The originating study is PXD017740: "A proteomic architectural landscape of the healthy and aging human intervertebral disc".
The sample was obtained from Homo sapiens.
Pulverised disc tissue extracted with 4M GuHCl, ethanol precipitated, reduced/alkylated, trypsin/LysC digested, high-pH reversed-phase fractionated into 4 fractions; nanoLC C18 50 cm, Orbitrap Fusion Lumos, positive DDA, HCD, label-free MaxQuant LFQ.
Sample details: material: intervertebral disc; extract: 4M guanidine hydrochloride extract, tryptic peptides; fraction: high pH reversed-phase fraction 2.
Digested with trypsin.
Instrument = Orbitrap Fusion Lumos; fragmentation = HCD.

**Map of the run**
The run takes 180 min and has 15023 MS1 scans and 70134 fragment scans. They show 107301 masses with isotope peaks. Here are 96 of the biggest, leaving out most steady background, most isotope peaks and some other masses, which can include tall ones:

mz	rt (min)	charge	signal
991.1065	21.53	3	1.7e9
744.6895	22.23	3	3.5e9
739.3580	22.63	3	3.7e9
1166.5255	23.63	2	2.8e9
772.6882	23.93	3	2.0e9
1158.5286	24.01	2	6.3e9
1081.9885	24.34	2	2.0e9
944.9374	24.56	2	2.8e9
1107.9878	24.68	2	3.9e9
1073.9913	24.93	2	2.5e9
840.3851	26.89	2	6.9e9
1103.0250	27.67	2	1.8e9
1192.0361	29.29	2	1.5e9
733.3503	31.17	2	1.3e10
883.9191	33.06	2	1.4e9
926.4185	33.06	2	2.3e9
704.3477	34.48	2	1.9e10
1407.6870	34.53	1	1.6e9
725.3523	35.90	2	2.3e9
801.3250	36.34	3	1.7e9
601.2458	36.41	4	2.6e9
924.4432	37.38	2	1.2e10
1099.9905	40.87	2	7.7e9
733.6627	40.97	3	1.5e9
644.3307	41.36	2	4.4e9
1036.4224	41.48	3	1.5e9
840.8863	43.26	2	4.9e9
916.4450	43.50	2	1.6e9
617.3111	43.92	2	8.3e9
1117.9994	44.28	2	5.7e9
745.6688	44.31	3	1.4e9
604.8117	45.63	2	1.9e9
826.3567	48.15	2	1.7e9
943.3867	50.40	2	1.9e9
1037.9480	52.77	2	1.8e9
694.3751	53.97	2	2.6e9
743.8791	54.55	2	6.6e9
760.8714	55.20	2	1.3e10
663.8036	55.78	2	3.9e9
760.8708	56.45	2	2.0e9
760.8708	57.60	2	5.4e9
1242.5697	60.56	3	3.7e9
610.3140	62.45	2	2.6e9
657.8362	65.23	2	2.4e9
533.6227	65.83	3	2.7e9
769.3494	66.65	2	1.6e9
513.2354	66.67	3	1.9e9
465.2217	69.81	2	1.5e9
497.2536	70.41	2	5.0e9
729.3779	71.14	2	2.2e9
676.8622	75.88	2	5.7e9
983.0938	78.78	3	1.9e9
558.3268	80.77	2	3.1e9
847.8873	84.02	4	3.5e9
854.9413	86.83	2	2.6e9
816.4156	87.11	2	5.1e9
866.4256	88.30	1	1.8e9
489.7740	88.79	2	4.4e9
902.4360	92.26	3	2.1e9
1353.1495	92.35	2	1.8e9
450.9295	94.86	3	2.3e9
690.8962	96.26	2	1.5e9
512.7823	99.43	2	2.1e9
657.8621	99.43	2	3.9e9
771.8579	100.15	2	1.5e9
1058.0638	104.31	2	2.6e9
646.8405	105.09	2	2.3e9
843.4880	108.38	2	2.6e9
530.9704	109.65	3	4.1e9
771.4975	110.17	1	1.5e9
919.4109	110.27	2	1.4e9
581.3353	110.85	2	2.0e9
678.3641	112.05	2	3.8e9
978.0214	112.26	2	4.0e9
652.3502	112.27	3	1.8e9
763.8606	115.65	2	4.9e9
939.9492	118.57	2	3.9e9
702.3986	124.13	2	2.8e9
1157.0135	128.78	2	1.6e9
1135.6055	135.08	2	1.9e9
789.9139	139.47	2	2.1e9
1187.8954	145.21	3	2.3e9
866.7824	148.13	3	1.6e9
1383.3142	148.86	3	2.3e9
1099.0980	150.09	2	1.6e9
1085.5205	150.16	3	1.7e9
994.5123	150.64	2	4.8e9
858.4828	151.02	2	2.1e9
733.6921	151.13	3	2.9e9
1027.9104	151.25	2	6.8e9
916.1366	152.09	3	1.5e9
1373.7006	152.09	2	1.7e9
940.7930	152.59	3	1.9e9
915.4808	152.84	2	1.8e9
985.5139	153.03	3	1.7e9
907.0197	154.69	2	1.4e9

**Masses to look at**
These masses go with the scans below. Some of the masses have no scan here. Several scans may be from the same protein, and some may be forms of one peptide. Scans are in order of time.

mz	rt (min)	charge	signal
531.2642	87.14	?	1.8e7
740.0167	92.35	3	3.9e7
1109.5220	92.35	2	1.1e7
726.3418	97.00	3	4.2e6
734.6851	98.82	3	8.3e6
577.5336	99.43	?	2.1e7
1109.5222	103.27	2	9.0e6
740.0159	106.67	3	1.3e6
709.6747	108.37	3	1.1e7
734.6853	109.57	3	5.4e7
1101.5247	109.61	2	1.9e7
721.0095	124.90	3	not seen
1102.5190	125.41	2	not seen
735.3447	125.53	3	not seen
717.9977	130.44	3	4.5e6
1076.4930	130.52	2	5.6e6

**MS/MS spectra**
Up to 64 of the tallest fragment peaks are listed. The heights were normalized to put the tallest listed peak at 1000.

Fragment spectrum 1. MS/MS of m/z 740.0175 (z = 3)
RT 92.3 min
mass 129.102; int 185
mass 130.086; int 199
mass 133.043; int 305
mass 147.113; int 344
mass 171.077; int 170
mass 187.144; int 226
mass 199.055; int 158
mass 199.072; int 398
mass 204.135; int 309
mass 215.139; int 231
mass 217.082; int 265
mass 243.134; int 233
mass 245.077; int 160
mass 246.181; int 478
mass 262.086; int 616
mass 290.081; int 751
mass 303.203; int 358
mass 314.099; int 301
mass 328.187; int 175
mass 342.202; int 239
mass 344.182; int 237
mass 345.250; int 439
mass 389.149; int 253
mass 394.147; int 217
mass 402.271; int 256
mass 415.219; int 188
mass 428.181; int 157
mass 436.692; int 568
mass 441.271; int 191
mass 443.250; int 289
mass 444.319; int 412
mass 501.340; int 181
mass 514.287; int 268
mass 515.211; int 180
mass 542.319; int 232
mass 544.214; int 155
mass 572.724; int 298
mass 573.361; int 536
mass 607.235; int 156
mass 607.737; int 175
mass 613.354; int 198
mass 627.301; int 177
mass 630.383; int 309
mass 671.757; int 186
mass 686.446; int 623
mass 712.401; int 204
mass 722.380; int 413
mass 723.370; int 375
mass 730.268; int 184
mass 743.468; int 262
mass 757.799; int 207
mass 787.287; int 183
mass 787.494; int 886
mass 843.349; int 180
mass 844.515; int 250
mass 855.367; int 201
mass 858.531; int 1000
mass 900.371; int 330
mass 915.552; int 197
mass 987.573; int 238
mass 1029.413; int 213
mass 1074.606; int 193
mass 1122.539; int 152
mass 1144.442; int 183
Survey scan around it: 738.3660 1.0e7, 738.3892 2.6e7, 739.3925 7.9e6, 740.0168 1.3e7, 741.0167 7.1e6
Best candidate: C(cam)EVM(ox)H(cam)GIEDSEATLEVVVK 90%
From: Aggrecan core protein (ACAN, P16112)
Peak labels: y1-H2O+ 129.102, y1-NH3+ 130.086, a1+ 133.043, y1+ 147.113, internal TL-CO 187.144, internal SE-H2O 199.072, internal TL 215.139, internal SE 217.082, internal IE 243.134, internal ED 245.077, y2+ 246.181, a2+ 262.086, b2+ 290.081, internal EVV 328.187, internal LEV 342.202, internal TLE 344.182, y3+ 345.250, b3+ 389.149, b6++ 394.147, internal EATL 415.219, internal LEVV 441.271, internal TLEV 443.250, y4+ 444.319, b8++ 515.211, b9++ 572.724, y5+ 573.361, b10-H2O++ 607.235, b10-H2O++ iso1 607.737, b11-H2O++ 671.757, y6+ 686.446, b5+ 730.268, b13-H2O++ 757.799, b6+ 787.287, y7+ 787.494, y8+ 858.531, b7+ 900.371, y9+ 987.573, b8+ 1029.413, y10+ 1074.606, b9+ 1144.442

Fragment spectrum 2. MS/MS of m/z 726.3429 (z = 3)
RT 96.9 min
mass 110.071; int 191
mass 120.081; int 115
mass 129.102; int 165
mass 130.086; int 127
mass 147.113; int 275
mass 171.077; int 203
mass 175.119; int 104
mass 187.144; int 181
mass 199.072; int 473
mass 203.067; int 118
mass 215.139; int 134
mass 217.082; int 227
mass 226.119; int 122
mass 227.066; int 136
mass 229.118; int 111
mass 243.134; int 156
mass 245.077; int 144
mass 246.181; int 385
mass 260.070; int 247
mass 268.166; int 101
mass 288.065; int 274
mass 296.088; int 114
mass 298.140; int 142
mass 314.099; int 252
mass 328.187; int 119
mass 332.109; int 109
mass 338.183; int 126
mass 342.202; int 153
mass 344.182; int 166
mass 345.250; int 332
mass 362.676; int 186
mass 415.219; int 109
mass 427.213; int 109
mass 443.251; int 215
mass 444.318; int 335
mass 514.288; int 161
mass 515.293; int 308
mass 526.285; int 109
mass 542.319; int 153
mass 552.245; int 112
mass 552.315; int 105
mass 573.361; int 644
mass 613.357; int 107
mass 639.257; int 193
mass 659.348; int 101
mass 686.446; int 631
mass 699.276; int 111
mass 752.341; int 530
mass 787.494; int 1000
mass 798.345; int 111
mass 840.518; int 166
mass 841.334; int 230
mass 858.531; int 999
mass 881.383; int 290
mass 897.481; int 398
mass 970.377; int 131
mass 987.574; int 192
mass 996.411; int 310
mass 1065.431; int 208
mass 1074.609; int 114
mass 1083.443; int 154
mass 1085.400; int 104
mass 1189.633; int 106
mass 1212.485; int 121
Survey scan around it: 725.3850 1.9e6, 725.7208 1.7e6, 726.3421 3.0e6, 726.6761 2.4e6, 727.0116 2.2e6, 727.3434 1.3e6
Compared with scan 1, the neutral mass is about 41.02 Da lighter. The peaks in common include that scan's y3+, y4+, y5+, y6+, y7+, y8+, y9+ and y10+.
Best candidate: C(cam)EVM(ox)H(ox)GIEDSEATLEVVVK 65%; or anything else 35%
From: Aggrecan core protein (ACAN, P16112), if the peptide is right
Peak labels: Imm-H 110.071, y1-H2O+ 129.102, y1-NH3+ 130.086, y1+ 147.113, internal TL-CO 187.144, internal SE-H2O 199.072, internal DS 203.067, internal TL 215.139, internal SE 217.082, internal ED-H2O 227.066, internal EV 229.118, internal IE 243.134, internal ED 245.077, y2+ 246.181, internal EDS-H2O 314.099, internal EVV 328.187, internal EDS 332.109, internal LEV 342.202, internal TLE 344.182, y3+ 345.250, internal EATL 415.219, internal TLEV 443.251, y4+ 444.318, y5+ 573.361, y6+ 686.446, y7+ 787.494, y8-H2O+ 840.518, b7-H2O+ 841.334, y8+ 858.531, b8-H2O+ 970.377, y9+ 987.574, y10+ 1074.609, b9-H2O+ 1085.400, y11+ 1189.633

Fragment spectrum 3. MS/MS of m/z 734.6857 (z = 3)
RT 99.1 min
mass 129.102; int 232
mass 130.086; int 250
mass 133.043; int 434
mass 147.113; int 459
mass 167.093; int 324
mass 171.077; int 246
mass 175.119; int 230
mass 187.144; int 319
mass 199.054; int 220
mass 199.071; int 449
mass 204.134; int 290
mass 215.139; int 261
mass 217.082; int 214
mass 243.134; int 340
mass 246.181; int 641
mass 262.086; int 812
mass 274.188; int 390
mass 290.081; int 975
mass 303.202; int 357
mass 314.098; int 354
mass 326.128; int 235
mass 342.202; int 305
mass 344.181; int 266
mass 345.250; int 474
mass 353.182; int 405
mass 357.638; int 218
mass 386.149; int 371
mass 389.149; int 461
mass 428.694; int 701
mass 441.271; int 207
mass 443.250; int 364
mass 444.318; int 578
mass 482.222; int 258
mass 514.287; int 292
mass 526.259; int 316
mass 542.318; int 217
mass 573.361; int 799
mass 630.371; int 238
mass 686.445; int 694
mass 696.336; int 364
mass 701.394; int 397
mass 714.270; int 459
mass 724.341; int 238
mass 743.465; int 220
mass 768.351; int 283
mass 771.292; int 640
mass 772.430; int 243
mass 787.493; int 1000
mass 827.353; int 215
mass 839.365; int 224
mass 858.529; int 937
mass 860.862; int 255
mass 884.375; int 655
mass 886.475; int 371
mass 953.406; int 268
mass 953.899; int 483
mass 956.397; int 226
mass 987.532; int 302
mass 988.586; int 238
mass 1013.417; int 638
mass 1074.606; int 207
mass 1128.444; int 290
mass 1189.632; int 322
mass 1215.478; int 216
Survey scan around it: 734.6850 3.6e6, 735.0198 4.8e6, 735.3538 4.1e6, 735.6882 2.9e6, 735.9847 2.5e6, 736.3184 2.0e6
Relative to scan 1, this peptide measures about 16.00 Da lighter. Shared peaks include that scan's y2+, y3+, y4+, y5+, y6+, y7+, y8+ and y10+. Moved by the same mass, divided by the ion's charge: that scan's b5+ to 714.270, b6+ to 771.292, b6++ to 386.149, b7+ to 884.375, b8+ to 1013.417.
Best candidate: C(cam)EVMH(cam)GIEDSEATLEVVVK 70%; or anything else 30%
From: Aggrecan core protein (ACAN, P16112), if the peptide is right
Peak labels: y1-H2O+ 129.102, y1-NH3+ 130.086, a1+ 133.043, y1+ 147.113, internal TL-CO 187.144, internal SE-H2O 199.071, internal TL 215.139, internal SE 217.082, internal IE 243.134, y2+ 246.181, a2+ 262.086, b2+ 290.081, internal MH(cam) 326.128, internal LEV 342.202, internal TLE 344.181, y3+ 345.250, b5++ 357.638, b6++ 386.149, b3+ 389.149, internal LEVV 441.271, internal TLEV 443.250, y4+ 444.318, internal VMH(cam)G 482.222, y5+ 573.361, y6+ 686.445, b5+ 714.270, b6+ 771.292, y7+ 787.493, y8+ 858.529, b7+ 884.375, b8+ 1013.417, y10+ 1074.606, b9+ 1128.444, y11+ 1189.632, b10+ 1215.478

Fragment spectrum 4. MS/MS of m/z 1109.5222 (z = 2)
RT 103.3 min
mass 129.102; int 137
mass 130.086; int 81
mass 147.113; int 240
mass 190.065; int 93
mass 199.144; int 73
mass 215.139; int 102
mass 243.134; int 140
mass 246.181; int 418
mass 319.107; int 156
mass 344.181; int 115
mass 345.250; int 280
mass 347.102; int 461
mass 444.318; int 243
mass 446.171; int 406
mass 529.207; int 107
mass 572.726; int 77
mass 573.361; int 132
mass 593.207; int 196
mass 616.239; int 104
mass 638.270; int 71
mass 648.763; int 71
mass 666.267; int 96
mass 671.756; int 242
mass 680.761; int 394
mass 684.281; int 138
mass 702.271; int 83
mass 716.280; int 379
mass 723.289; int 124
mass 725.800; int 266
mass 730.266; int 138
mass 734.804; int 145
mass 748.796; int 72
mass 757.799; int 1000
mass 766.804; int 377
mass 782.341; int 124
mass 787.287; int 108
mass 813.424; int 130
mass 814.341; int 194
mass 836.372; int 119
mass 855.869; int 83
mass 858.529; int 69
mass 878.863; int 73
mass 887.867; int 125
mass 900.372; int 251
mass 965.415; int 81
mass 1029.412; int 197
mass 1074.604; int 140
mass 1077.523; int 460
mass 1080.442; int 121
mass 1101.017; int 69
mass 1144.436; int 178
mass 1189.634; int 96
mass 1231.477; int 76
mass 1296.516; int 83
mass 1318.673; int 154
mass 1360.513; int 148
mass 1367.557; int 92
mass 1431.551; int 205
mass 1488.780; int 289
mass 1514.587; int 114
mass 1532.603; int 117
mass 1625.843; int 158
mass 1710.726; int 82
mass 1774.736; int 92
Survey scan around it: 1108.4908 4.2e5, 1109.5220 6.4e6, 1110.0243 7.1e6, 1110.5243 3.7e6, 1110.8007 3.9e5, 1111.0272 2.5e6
Best candidate: C(cam)E(cam)VM(ox)HGIEDSEATLEVVVK 35%; or (cam)-C(cam)EVM(ox)HGIEDSEATLEVVVK 35%; or anything else 30%
Same sequence; the site is what is uncertain.
From: Aggrecan core protein (ACAN, P16112), if the peptide is right
Peak labels for the leading candidate: y1-H2O+ 129.102, y1-NH3+ 130.086, y1+ 147.113, internal VV 199.144, internal TL 215.139, internal IE 243.134, y2+ 246.181, a2+ 319.107, internal TLE 344.181, y3+ 345.250, b2+ 347.102, y4+ 444.318, b3+ 446.171, b4-CH4SO+ 529.207, b9++ 572.726, y5+ 573.361, b4+ 593.207, b10++ 616.239, b5-CH4SO+ 666.267, b11-H2O++ 671.756, b11++ 680.761, a5+ 702.271, b12++ 716.280, b6-CH4SO+ 723.289, b5+ 730.266, b13-H2O++ 757.799, b13++ 766.804, b6+ 787.287, y15++ 813.424, b14-H2O++ 814.341, b7-CH4SO+ 836.372, y8+ 858.529, b15-H2O++ 878.863, b15++ 887.867, b7+ 900.372, b8-CH4SO+ 965.415, b8+ 1029.412, y10+ 1074.604, prec-CH4SO++ 1077.523, b9-CH4SO+ 1080.442, prec-NH3++ 1101.017, b9+ 1144.436, y11+ 1189.634, b10+ 1231.477, b11-CH4SO+ 1296.516, y12+ 1318.673, b11+ 1360.513, b12-CH4SO+ 1367.557, b12+ 1431.551, y14+ 1488.780, b13-H2O+ 1514.587, b13+ 1532.603, y15+ 1625.843, b15-CH4SO+ 1710.726, b15+ 1774.736

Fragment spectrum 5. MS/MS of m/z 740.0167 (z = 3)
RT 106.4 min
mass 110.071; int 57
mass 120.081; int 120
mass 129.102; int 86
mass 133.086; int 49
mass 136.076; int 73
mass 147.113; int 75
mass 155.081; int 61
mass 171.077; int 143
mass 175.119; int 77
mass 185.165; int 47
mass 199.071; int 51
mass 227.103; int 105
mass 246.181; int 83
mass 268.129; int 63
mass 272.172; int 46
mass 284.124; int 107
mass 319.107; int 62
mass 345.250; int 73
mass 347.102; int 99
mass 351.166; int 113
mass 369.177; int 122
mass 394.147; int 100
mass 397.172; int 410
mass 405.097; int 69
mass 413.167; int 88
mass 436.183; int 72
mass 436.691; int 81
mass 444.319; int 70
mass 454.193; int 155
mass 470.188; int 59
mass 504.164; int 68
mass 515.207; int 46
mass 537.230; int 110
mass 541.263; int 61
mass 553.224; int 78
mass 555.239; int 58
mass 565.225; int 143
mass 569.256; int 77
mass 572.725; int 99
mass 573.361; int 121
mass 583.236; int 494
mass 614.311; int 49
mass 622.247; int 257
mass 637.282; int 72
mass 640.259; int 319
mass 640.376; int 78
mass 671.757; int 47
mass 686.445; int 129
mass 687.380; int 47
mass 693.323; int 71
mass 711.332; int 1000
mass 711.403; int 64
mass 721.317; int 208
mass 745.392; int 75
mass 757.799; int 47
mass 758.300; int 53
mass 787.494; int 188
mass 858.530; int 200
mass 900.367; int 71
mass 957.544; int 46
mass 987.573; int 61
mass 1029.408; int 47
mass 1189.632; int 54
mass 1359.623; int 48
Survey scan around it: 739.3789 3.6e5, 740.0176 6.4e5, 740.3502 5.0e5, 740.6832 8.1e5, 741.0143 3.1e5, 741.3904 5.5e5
The same precursor as scan 1, but 14 min later. A modification may sit on another residue here, which would move the fragments between the two sites. The peaks in common include scan 1's y2+, y3+, y4+, y5+, y6+, y7+, y8+ and y9+.
Best candidate: (cam)-C(cam)EVM(ox)HGIEDSEATLEVVVK 55%; or C(cam)E(cam)VM(ox)HGIEDSEATLEVVVK 15%; or anything else 30%
Same sequence; the site is what is uncertain.
From: Aggrecan core protein (ACAN, P16112), if the peptide is right
Peak labels for the leading candidate: Imm-H 110.071, y1-H2O+ 129.102, y1+ 147.113, y2+ 246.181, a2+ 319.107, y3+ 345.250, b2+ 347.102, b6++ 394.147, y4+ 444.319, b8++ 515.207, b9++ 572.725, y5+ 573.361, b11-H2O++ 671.757, y6+ 686.445, b13-H2O++ 757.799, b13-H2O++ iso1 758.300, y7+ 787.494, y8+ 858.530, b7+ 900.367, y9+ 987.573, b8+ 1029.408, y11+ 1189.632

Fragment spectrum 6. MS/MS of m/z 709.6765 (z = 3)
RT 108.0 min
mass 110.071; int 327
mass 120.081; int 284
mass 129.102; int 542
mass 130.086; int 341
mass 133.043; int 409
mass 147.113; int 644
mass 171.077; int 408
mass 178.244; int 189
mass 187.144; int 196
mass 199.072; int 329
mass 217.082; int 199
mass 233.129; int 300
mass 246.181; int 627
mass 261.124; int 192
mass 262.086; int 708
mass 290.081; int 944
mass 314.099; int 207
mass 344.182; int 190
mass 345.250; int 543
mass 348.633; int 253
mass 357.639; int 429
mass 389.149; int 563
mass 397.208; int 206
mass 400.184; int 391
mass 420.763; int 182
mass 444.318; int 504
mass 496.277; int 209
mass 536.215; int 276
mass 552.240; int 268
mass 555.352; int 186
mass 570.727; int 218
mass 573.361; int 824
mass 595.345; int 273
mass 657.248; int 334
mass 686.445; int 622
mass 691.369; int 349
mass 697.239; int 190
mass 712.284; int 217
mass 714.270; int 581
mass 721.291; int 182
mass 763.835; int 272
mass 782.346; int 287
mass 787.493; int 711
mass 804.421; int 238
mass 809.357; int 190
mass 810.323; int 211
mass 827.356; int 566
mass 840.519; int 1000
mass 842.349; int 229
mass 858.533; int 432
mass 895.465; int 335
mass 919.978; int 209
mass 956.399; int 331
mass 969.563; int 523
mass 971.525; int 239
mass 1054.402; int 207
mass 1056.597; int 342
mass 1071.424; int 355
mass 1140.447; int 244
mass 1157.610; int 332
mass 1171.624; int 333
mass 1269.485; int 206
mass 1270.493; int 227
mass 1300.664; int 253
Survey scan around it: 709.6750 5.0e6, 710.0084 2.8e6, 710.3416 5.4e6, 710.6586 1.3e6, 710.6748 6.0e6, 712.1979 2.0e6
Compared with scan 1, the neutral mass is about 91.02 Da lighter. Recurring here: scan 1's y1+, y2+, y3+, y4+, y5+, y6+, y7+ and y8+.
Best candidate: C(cam)EVMHGIEDS(-h2o)EATLEVVVK 65%; or C(cam)EVMHGIEDSE(-h2o)ATLEVVVK 25%
Same sequence; the site is what is uncertain.
From: Aggrecan core protein (ACAN, P16112)
Peak labels for the leading candidate: Imm-H 110.071, y1-H2O+ 129.102, y1-NH3+ 130.086, a1+ 133.043, y1+ 147.113, internal S(-h2o)E-CO 171.077, internal S(-h2o)E 199.072, y2+ 246.181, a2+ 262.086, b2+ 290.081, internal EDS(-h2o) 314.099, internal TLE 344.182, y3+ 345.250, b6-H2O++ 348.633, b6++ 357.639, b3+ 389.149, y8-H2O++ 420.763, y4+ 444.318, b9++ 536.215, y5-H2O+ 555.352, b10++ 570.727, y5+ 573.361, b5+ 657.248, y6+ 686.445, b13-H2O++ 712.284, b6+ 714.270, b13++ 721.291, y7+ 787.493, y15++ 804.421, b7+ 827.356, y8-H2O+ 840.519, b15++ 842.349, y8+ 858.533, b8+ 956.399, y9-H2O+ 969.563, y10+ 1056.597, b9+ 1071.424, b10+ 1140.447, y11+ 1171.624, b11+ 1269.485, b11+ iso1 1270.493, y12+ 1300.664

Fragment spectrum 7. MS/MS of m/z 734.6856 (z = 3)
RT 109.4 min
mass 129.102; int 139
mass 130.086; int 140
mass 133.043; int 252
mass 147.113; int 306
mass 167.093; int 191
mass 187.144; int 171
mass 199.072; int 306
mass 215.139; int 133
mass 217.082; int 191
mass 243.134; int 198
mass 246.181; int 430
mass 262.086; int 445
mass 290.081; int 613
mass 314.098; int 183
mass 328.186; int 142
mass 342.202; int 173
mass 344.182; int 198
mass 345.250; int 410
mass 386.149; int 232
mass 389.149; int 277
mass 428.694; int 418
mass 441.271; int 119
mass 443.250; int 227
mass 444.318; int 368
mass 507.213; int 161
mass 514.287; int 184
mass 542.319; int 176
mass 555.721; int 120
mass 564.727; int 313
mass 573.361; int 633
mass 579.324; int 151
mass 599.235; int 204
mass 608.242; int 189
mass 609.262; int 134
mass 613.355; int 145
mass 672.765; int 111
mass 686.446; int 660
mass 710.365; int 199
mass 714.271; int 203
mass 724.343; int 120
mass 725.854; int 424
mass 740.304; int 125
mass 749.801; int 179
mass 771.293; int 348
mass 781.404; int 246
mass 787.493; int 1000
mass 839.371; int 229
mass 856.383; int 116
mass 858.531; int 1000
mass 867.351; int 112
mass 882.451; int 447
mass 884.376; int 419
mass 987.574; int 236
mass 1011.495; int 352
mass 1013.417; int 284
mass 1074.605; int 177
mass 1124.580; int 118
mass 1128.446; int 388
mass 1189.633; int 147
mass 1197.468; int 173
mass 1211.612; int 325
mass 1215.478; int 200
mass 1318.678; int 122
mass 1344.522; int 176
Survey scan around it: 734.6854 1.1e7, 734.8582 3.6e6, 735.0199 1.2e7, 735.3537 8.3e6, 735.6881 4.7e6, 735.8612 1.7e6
Against scan 1, this peptide measures about 16.00 Da lighter. The peaks in common include scan 1's y3+, y4+, y5+, y6+, y7+, y8+, y9+ and y10+. Shifted by that mass, divided by the ion's charge: scan 1's b5+ to 714.271, b6+ to 771.293, b6++ to 386.149, b7+ to 884.376, b8+ to 1013.417.
Best candidate: C(cam)EVMH(cam)GIEDSEATLEVVVK 65%; or C(cam)EVM(cam)HGIEDSEATLEVVVK 5%; or anything else 30%
Same sequence; the site is what is uncertain.
From: Aggrecan core protein (ACAN, P16112), if the peptide is right
Peak labels for the leading candidate: y1-H2O+ 129.102, y1-NH3+ 130.086, a1+ 133.043, y1+ 147.113, internal TL-CO 187.144, internal SE-H2O 199.072, internal TL 215.139, internal SE 217.082, internal IE 243.134, y2+ 246.181, a2+ 262.086, b2+ 290.081, internal EVV 328.186, internal LEV 342.202, internal TLE 344.182, y3+ 345.250, b6++ 386.149, b3+ 389.149, internal LEVV 441.271, internal TLEV 443.250, y4+ 444.318, b8++ 507.213, b9-H2O++ 555.721, b9++ 564.727, y5+ 573.361, b10-H2O++ 599.235, b10++ 608.242, b11++ 672.765, y6+ 686.446, b5+ 714.271, b13-H2O++ 749.801, b6+ 771.293, y7+ 787.493, a7+ 856.383, y8+ 858.531, b7+ 884.376, y9+ 987.574, b8+ 1013.417, y10+ 1074.605, b9+ 1128.446, y11+ 1189.633, b10-H2O+ 1197.468, b10+ 1215.478, y12+ 1318.678, b11+ 1344.522

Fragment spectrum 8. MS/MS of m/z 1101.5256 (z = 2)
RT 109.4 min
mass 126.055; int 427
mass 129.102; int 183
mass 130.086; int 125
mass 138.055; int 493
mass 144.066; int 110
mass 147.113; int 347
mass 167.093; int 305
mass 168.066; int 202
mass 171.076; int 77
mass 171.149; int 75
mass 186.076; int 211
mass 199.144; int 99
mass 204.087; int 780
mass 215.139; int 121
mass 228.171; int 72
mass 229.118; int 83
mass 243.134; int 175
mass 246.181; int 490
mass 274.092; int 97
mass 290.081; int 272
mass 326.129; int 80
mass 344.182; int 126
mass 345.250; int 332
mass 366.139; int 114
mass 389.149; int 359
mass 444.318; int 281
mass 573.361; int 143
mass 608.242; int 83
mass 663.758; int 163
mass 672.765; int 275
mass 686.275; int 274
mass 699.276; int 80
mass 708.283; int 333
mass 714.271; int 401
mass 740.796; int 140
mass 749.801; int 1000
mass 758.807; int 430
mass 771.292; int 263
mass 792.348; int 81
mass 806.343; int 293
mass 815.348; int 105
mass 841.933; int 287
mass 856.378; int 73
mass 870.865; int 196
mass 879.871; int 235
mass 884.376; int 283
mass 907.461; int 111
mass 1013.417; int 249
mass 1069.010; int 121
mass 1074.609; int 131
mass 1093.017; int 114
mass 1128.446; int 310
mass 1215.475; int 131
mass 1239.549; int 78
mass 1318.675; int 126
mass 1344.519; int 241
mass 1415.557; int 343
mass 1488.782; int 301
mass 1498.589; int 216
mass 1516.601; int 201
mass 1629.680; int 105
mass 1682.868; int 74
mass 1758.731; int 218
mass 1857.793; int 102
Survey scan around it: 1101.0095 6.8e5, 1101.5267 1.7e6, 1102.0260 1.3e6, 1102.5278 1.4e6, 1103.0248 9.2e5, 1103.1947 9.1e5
Against scan 1, this peptide measures about 15.99 Da lighter. The peaks in common include scan 1's b2+, b3+, y1+, y2+, y3+, y4+, y5+ and y10+. Moved by the same mass: that scan's b5+ to 714.271, b6+ to 771.292, b7+ to 884.376, b8+ to 1013.417, b9+ to 1128.446.
Best candidate: C(cam)EVMH(cam)GIEDSEATLEVVVK 90%
From: Aggrecan core protein (ACAN, P16112)
Peak labels: y1-H2O+ 129.102, y1-NH3+ 130.086, y1+ 147.113, internal VV-CO 171.149, internal VV 199.144, internal TL 215.139, y2-H2O+ 228.171, internal EV 229.118, internal IE 243.134, y2+ 246.181, b2+ 290.081, internal MH(cam) 326.129, internal TLE 344.182, y3+ 345.250, b3+ 389.149, y4+ 444.318, y5+ 573.361, b10++ 608.242, b11-H2O++ 663.758, b11++ 672.765, a5+ 686.275, b12-H2O++ 699.276, b12++ 708.283, b5+ 714.271, b13-H2O++ 749.801, b13++ 758.807, b6+ 771.292, b14-H2O++ 806.343, b14++ 815.348, y15++ 841.933, a7+ 856.378, b15-H2O++ 870.865, b15++ 879.871, b7+ 884.376, y16++ 907.461, b8+ 1013.417, y10+ 1074.609, prec-NH3++ 1093.017, b9+ 1128.446, b10+ 1215.475, y12+ 1318.675, b11+ 1344.519, b12+ 1415.557, y14+ 1488.782, b13-H2O+ 1498.589, b13+ 1516.601, b14+ 1629.680, y15+ 1682.868, b15+ 1758.731, b16+ 1857.793

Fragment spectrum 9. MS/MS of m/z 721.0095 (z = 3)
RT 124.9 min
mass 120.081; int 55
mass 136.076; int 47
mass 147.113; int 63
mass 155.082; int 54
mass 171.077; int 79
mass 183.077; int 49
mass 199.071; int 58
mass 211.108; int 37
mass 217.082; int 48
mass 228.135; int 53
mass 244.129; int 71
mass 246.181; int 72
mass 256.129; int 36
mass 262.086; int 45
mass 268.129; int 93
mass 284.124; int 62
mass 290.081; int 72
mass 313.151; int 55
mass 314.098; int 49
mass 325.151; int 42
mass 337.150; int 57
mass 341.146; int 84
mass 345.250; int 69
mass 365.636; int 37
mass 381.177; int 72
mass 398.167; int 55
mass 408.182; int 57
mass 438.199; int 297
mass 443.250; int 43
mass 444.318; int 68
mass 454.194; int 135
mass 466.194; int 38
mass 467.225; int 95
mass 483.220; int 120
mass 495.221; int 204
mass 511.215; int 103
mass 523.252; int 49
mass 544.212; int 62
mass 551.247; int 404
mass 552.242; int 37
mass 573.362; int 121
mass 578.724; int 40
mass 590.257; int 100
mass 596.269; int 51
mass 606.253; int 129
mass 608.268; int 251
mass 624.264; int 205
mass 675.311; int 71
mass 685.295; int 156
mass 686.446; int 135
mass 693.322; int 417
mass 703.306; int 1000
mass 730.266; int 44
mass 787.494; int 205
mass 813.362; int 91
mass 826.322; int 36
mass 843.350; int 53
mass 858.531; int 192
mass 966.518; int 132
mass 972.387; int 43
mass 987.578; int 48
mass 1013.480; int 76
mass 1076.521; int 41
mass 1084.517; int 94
Against scan 1, the neutral mass is about 57.02 Da lighter. The peaks in common include scan 1's y2+, y3+, y4+, y5+, y6+, y7+, y8+ and y9+. Shifted by that mass, divided by the ion's charge: scan 1's b6+ to 730.266, b6++ to 365.636, b7+ to 843.350, b8+ to 972.387, b9++ to 544.212.
Best candidate: C(cam)EVM(ox)HGIEDSEATLEVVVK 99%
From: Aggrecan core protein (ACAN, P16112)
Peak labels: y1+ 147.113, y2+ 246.181, a2+ 262.086, b2+ 290.081, y3+ 345.250, b6++ 365.636, y4+ 444.318, b9++ 544.212, y5+ 573.362, b10-H2O++ 578.724, y6+ 686.446, b6+ 730.266, y7+ 787.494, b7+ 843.350, y8+ 858.531, b8+ 972.387, y9+ 987.578

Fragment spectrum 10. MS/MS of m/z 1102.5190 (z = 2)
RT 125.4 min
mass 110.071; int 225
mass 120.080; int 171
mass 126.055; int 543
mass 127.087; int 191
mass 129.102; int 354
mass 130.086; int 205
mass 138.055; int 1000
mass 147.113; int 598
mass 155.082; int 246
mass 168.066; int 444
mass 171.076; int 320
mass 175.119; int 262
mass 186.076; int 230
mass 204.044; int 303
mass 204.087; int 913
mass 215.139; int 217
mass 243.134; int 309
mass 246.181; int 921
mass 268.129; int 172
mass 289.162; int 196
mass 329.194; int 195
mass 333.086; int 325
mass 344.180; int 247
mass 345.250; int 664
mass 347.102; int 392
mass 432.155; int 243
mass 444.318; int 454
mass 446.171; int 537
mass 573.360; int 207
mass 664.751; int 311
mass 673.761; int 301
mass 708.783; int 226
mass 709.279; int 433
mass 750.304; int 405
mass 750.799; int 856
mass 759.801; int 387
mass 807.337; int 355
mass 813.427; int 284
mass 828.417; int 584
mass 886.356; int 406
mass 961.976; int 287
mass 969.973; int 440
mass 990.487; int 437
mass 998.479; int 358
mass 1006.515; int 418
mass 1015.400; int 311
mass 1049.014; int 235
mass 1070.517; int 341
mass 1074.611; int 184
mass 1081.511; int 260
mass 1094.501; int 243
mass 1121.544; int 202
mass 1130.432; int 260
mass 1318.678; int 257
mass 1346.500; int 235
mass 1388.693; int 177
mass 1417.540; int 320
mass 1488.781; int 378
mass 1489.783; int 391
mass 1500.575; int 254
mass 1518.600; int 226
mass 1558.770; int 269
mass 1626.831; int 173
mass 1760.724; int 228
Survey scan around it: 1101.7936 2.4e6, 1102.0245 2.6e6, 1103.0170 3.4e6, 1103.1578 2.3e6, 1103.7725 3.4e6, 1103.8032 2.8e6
Against scan 1, this peptide measures about 14.01 Da lighter. Shared peaks include scan 1's y1+, y2+, y3+, y4+, y5+ and y10+. Shifted by that mass: that scan's b7+ to 886.356, b8+ to 1015.400, b9+ to 1130.432.
Best candidate: (carb)-C(cam)EVM(ox)HGIEDSEATLEVVVK 50%; or anything else 50%
From: Aggrecan core protein (ACAN, P16112), if the peptide is right
Peak labels: Imm-H 110.071, y1-H2O+ 129.102, y1-NH3+ 130.086, y1+ 147.113, b1+ 204.044, internal TL 215.139, internal IE 243.134, y2+ 246.181, b2+ 333.086, internal TLE 344.180, y3+ 345.250, b3+ 432.155, y4+ 444.318, y5+ 573.360, b11-H2O++ 664.751, b11++ 673.761, b12++ 709.279, b13-H2O++ 750.799, b13++ 759.801, b14-H2O++ 807.337, y15++ 813.427, b7+ 886.356, b8+ 1015.400, prec-CH4SO++ 1070.517, y10+ 1074.611, b9+ 1130.432, y12+ 1318.678, b11+ 1346.500, b12+ 1417.540, y14+ 1488.781, y14+ iso1 1489.783, b13-H2O+ 1500.575, b13+ 1518.600, b15+ 1760.724

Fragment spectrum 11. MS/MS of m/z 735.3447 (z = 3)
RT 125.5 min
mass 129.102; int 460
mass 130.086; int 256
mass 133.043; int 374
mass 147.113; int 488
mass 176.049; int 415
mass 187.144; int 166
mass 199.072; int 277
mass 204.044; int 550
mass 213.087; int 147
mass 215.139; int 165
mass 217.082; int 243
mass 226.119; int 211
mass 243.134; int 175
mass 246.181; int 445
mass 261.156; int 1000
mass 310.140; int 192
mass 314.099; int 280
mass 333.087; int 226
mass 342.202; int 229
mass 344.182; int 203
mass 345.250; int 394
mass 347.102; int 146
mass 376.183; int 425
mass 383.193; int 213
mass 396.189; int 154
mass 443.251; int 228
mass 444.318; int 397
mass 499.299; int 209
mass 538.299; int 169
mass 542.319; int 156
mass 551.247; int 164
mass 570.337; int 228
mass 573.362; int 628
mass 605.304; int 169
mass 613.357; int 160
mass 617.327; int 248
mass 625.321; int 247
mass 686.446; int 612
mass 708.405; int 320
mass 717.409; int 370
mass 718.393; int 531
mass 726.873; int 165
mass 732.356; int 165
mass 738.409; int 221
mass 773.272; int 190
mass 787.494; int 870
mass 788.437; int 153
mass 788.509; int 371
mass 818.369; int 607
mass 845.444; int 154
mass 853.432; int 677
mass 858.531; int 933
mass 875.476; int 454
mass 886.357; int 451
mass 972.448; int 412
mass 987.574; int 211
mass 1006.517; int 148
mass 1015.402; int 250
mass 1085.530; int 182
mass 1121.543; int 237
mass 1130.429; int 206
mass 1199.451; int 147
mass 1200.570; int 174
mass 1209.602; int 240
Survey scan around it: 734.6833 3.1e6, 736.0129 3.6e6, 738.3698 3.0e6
Compared with scan 1, the neutral mass is about 14.02 Da lighter. Shared peaks include that scan's y2+, y3+, y4+, y5+, y6+, y7+, y8+ and y9+. Moved by the same mass: that scan's b6+ to 773.272, b7+ to 886.357, b8+ to 1015.402, b9+ to 1130.429.
Best candidate: (carb)-C(cam)EVM(ox)HGIEDSEATLEVVVK 85%; or anything else 15%
From: Aggrecan core protein (ACAN, P16112)
Peak labels: y1-H2O+ 129.102, y1-NH3+ 130.086, Imm-C(cam) 133.043, y1+ 147.113, a1+ 176.049, b1+ 204.044, y2+ 246.181, b2+ 333.087, internal LEV 342.202, internal TLE 344.182, y3+ 345.250, internal TLEV 443.251, y4+ 444.318, y5+ 573.362, y6+ 686.446, b6+ 773.272, y7+ 787.494, y8+ 858.531, b7+ 886.357, y9+ 987.574, b8+ 1015.402, b9+ 1130.429, b10-H2O+ 1199.451

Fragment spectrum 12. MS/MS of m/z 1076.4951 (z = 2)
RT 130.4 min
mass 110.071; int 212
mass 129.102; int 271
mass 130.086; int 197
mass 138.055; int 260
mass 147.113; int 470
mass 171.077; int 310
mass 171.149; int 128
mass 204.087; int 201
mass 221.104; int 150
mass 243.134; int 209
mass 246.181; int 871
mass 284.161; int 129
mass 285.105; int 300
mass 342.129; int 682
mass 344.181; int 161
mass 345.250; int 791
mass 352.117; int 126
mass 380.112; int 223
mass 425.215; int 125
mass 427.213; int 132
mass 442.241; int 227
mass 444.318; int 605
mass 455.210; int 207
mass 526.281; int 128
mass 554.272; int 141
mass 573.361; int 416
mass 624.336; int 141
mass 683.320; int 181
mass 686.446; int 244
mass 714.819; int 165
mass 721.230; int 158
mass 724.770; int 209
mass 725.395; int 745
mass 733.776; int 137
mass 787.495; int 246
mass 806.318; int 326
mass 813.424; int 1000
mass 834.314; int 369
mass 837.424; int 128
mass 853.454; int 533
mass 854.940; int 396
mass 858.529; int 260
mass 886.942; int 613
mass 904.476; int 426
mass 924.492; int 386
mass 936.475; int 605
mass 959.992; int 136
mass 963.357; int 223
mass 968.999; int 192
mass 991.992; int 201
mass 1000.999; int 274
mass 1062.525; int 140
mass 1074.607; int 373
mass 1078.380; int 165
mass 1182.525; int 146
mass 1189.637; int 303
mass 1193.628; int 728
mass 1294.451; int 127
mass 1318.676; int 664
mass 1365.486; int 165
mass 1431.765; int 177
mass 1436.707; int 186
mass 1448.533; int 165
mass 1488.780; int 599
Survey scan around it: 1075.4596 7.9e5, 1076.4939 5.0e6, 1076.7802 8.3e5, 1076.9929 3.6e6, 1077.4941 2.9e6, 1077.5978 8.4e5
Compared with scan 9, this peptide measures about 9.03 Da lighter. Shared peaks include that scan's y1+, y2+, y3+, y4+, y5+, y6+, y7+ and y8+. Moved by the same mass: scan 9's b6+ to 721.230, b7+ to 834.314, b8+ to 963.357.
Best candidate: C(triox)EVM(ox)HGIEDSEATLEVVVK 90%
From: Aggrecan core protein (ACAN, P16112)
Peak labels: Imm-H 110.071, y1-H2O+ 129.102, y1-NH3+ 130.086, y1+ 147.113, internal IE 243.134, y2+ 246.181, internal TLE 344.181, y3+ 345.250, a3+ 352.117, b3+ 380.112, y4+ 444.318, internal M(ox)HGI 455.210, y5+ 573.361, y6+ 686.446, b6+ 721.230, b13-H2O++ 724.770, b13++ 733.776, y7+ 787.495, a7+ 806.318, y15++ 813.424, b7+ 834.314, y16-CH4SO++ 854.940, y8+ 858.529, y16++ 886.942, y17-CH4SO++ 904.476, y17++ 936.475, b8+ 963.357, y18-CH4SO++ 968.999, y18-H2O++ 991.992, y18++ 1000.999, y10+ 1074.607, b9+ 1078.380, y11+ 1189.637, b11+ 1294.451, y12+ 1318.676, b12+ 1365.486, y13+ 1431.765, b13-H2O+ 1448.533, y14+ 1488.780

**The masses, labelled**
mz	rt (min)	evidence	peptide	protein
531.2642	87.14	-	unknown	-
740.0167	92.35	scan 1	C(cam)EVM(ox)H(cam)GIEDSEATLEVVVK	ACAN
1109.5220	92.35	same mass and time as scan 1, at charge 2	C(cam)EVM(ox)H(cam)GIEDSEATLEVVVK	ACAN
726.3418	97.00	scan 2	C(cam)EVM(ox)H(ox)GIEDSEATLEVVVK (uncertain)	ACAN, if the peptide is right
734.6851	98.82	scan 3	C(cam)EVMH(cam)GIEDSEATLEVVVK (uncertain)	ACAN, if the peptide is right
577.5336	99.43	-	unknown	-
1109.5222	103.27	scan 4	C(cam)E(cam)VM(ox)HGIEDSEATLEVVVK (only a guess)	ACAN, if the peptide is right
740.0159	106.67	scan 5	(cam)-C(cam)EVM(ox)HGIEDSEATLEVVVK (uncertain)	ACAN, if the peptide is right
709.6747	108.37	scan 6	C(cam)EVMHGIEDS(-h2o)EATLEVVVK (site uncertain)	ACAN
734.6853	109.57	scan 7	C(cam)EVMH(cam)GIEDSEATLEVVVK (uncertain)	ACAN, if the peptide is right
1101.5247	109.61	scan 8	C(cam)EVMH(cam)GIEDSEATLEVVVK	ACAN
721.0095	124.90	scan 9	C(cam)EVM(ox)HGIEDSEATLEVVVK	ACAN
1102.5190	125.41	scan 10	(carb)-C(cam)EVM(ox)HGIEDSEATLEVVVK (uncertain)	ACAN, if the peptide is right
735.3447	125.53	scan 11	(carb)-C(cam)EVM(ox)HGIEDSEATLEVVVK	ACAN
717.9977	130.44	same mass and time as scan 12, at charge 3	C(triox)EVM(ox)HGIEDSEATLEVVVK	ACAN
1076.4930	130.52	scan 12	C(triox)EVM(ox)HGIEDSEATLEVVVK	ACAN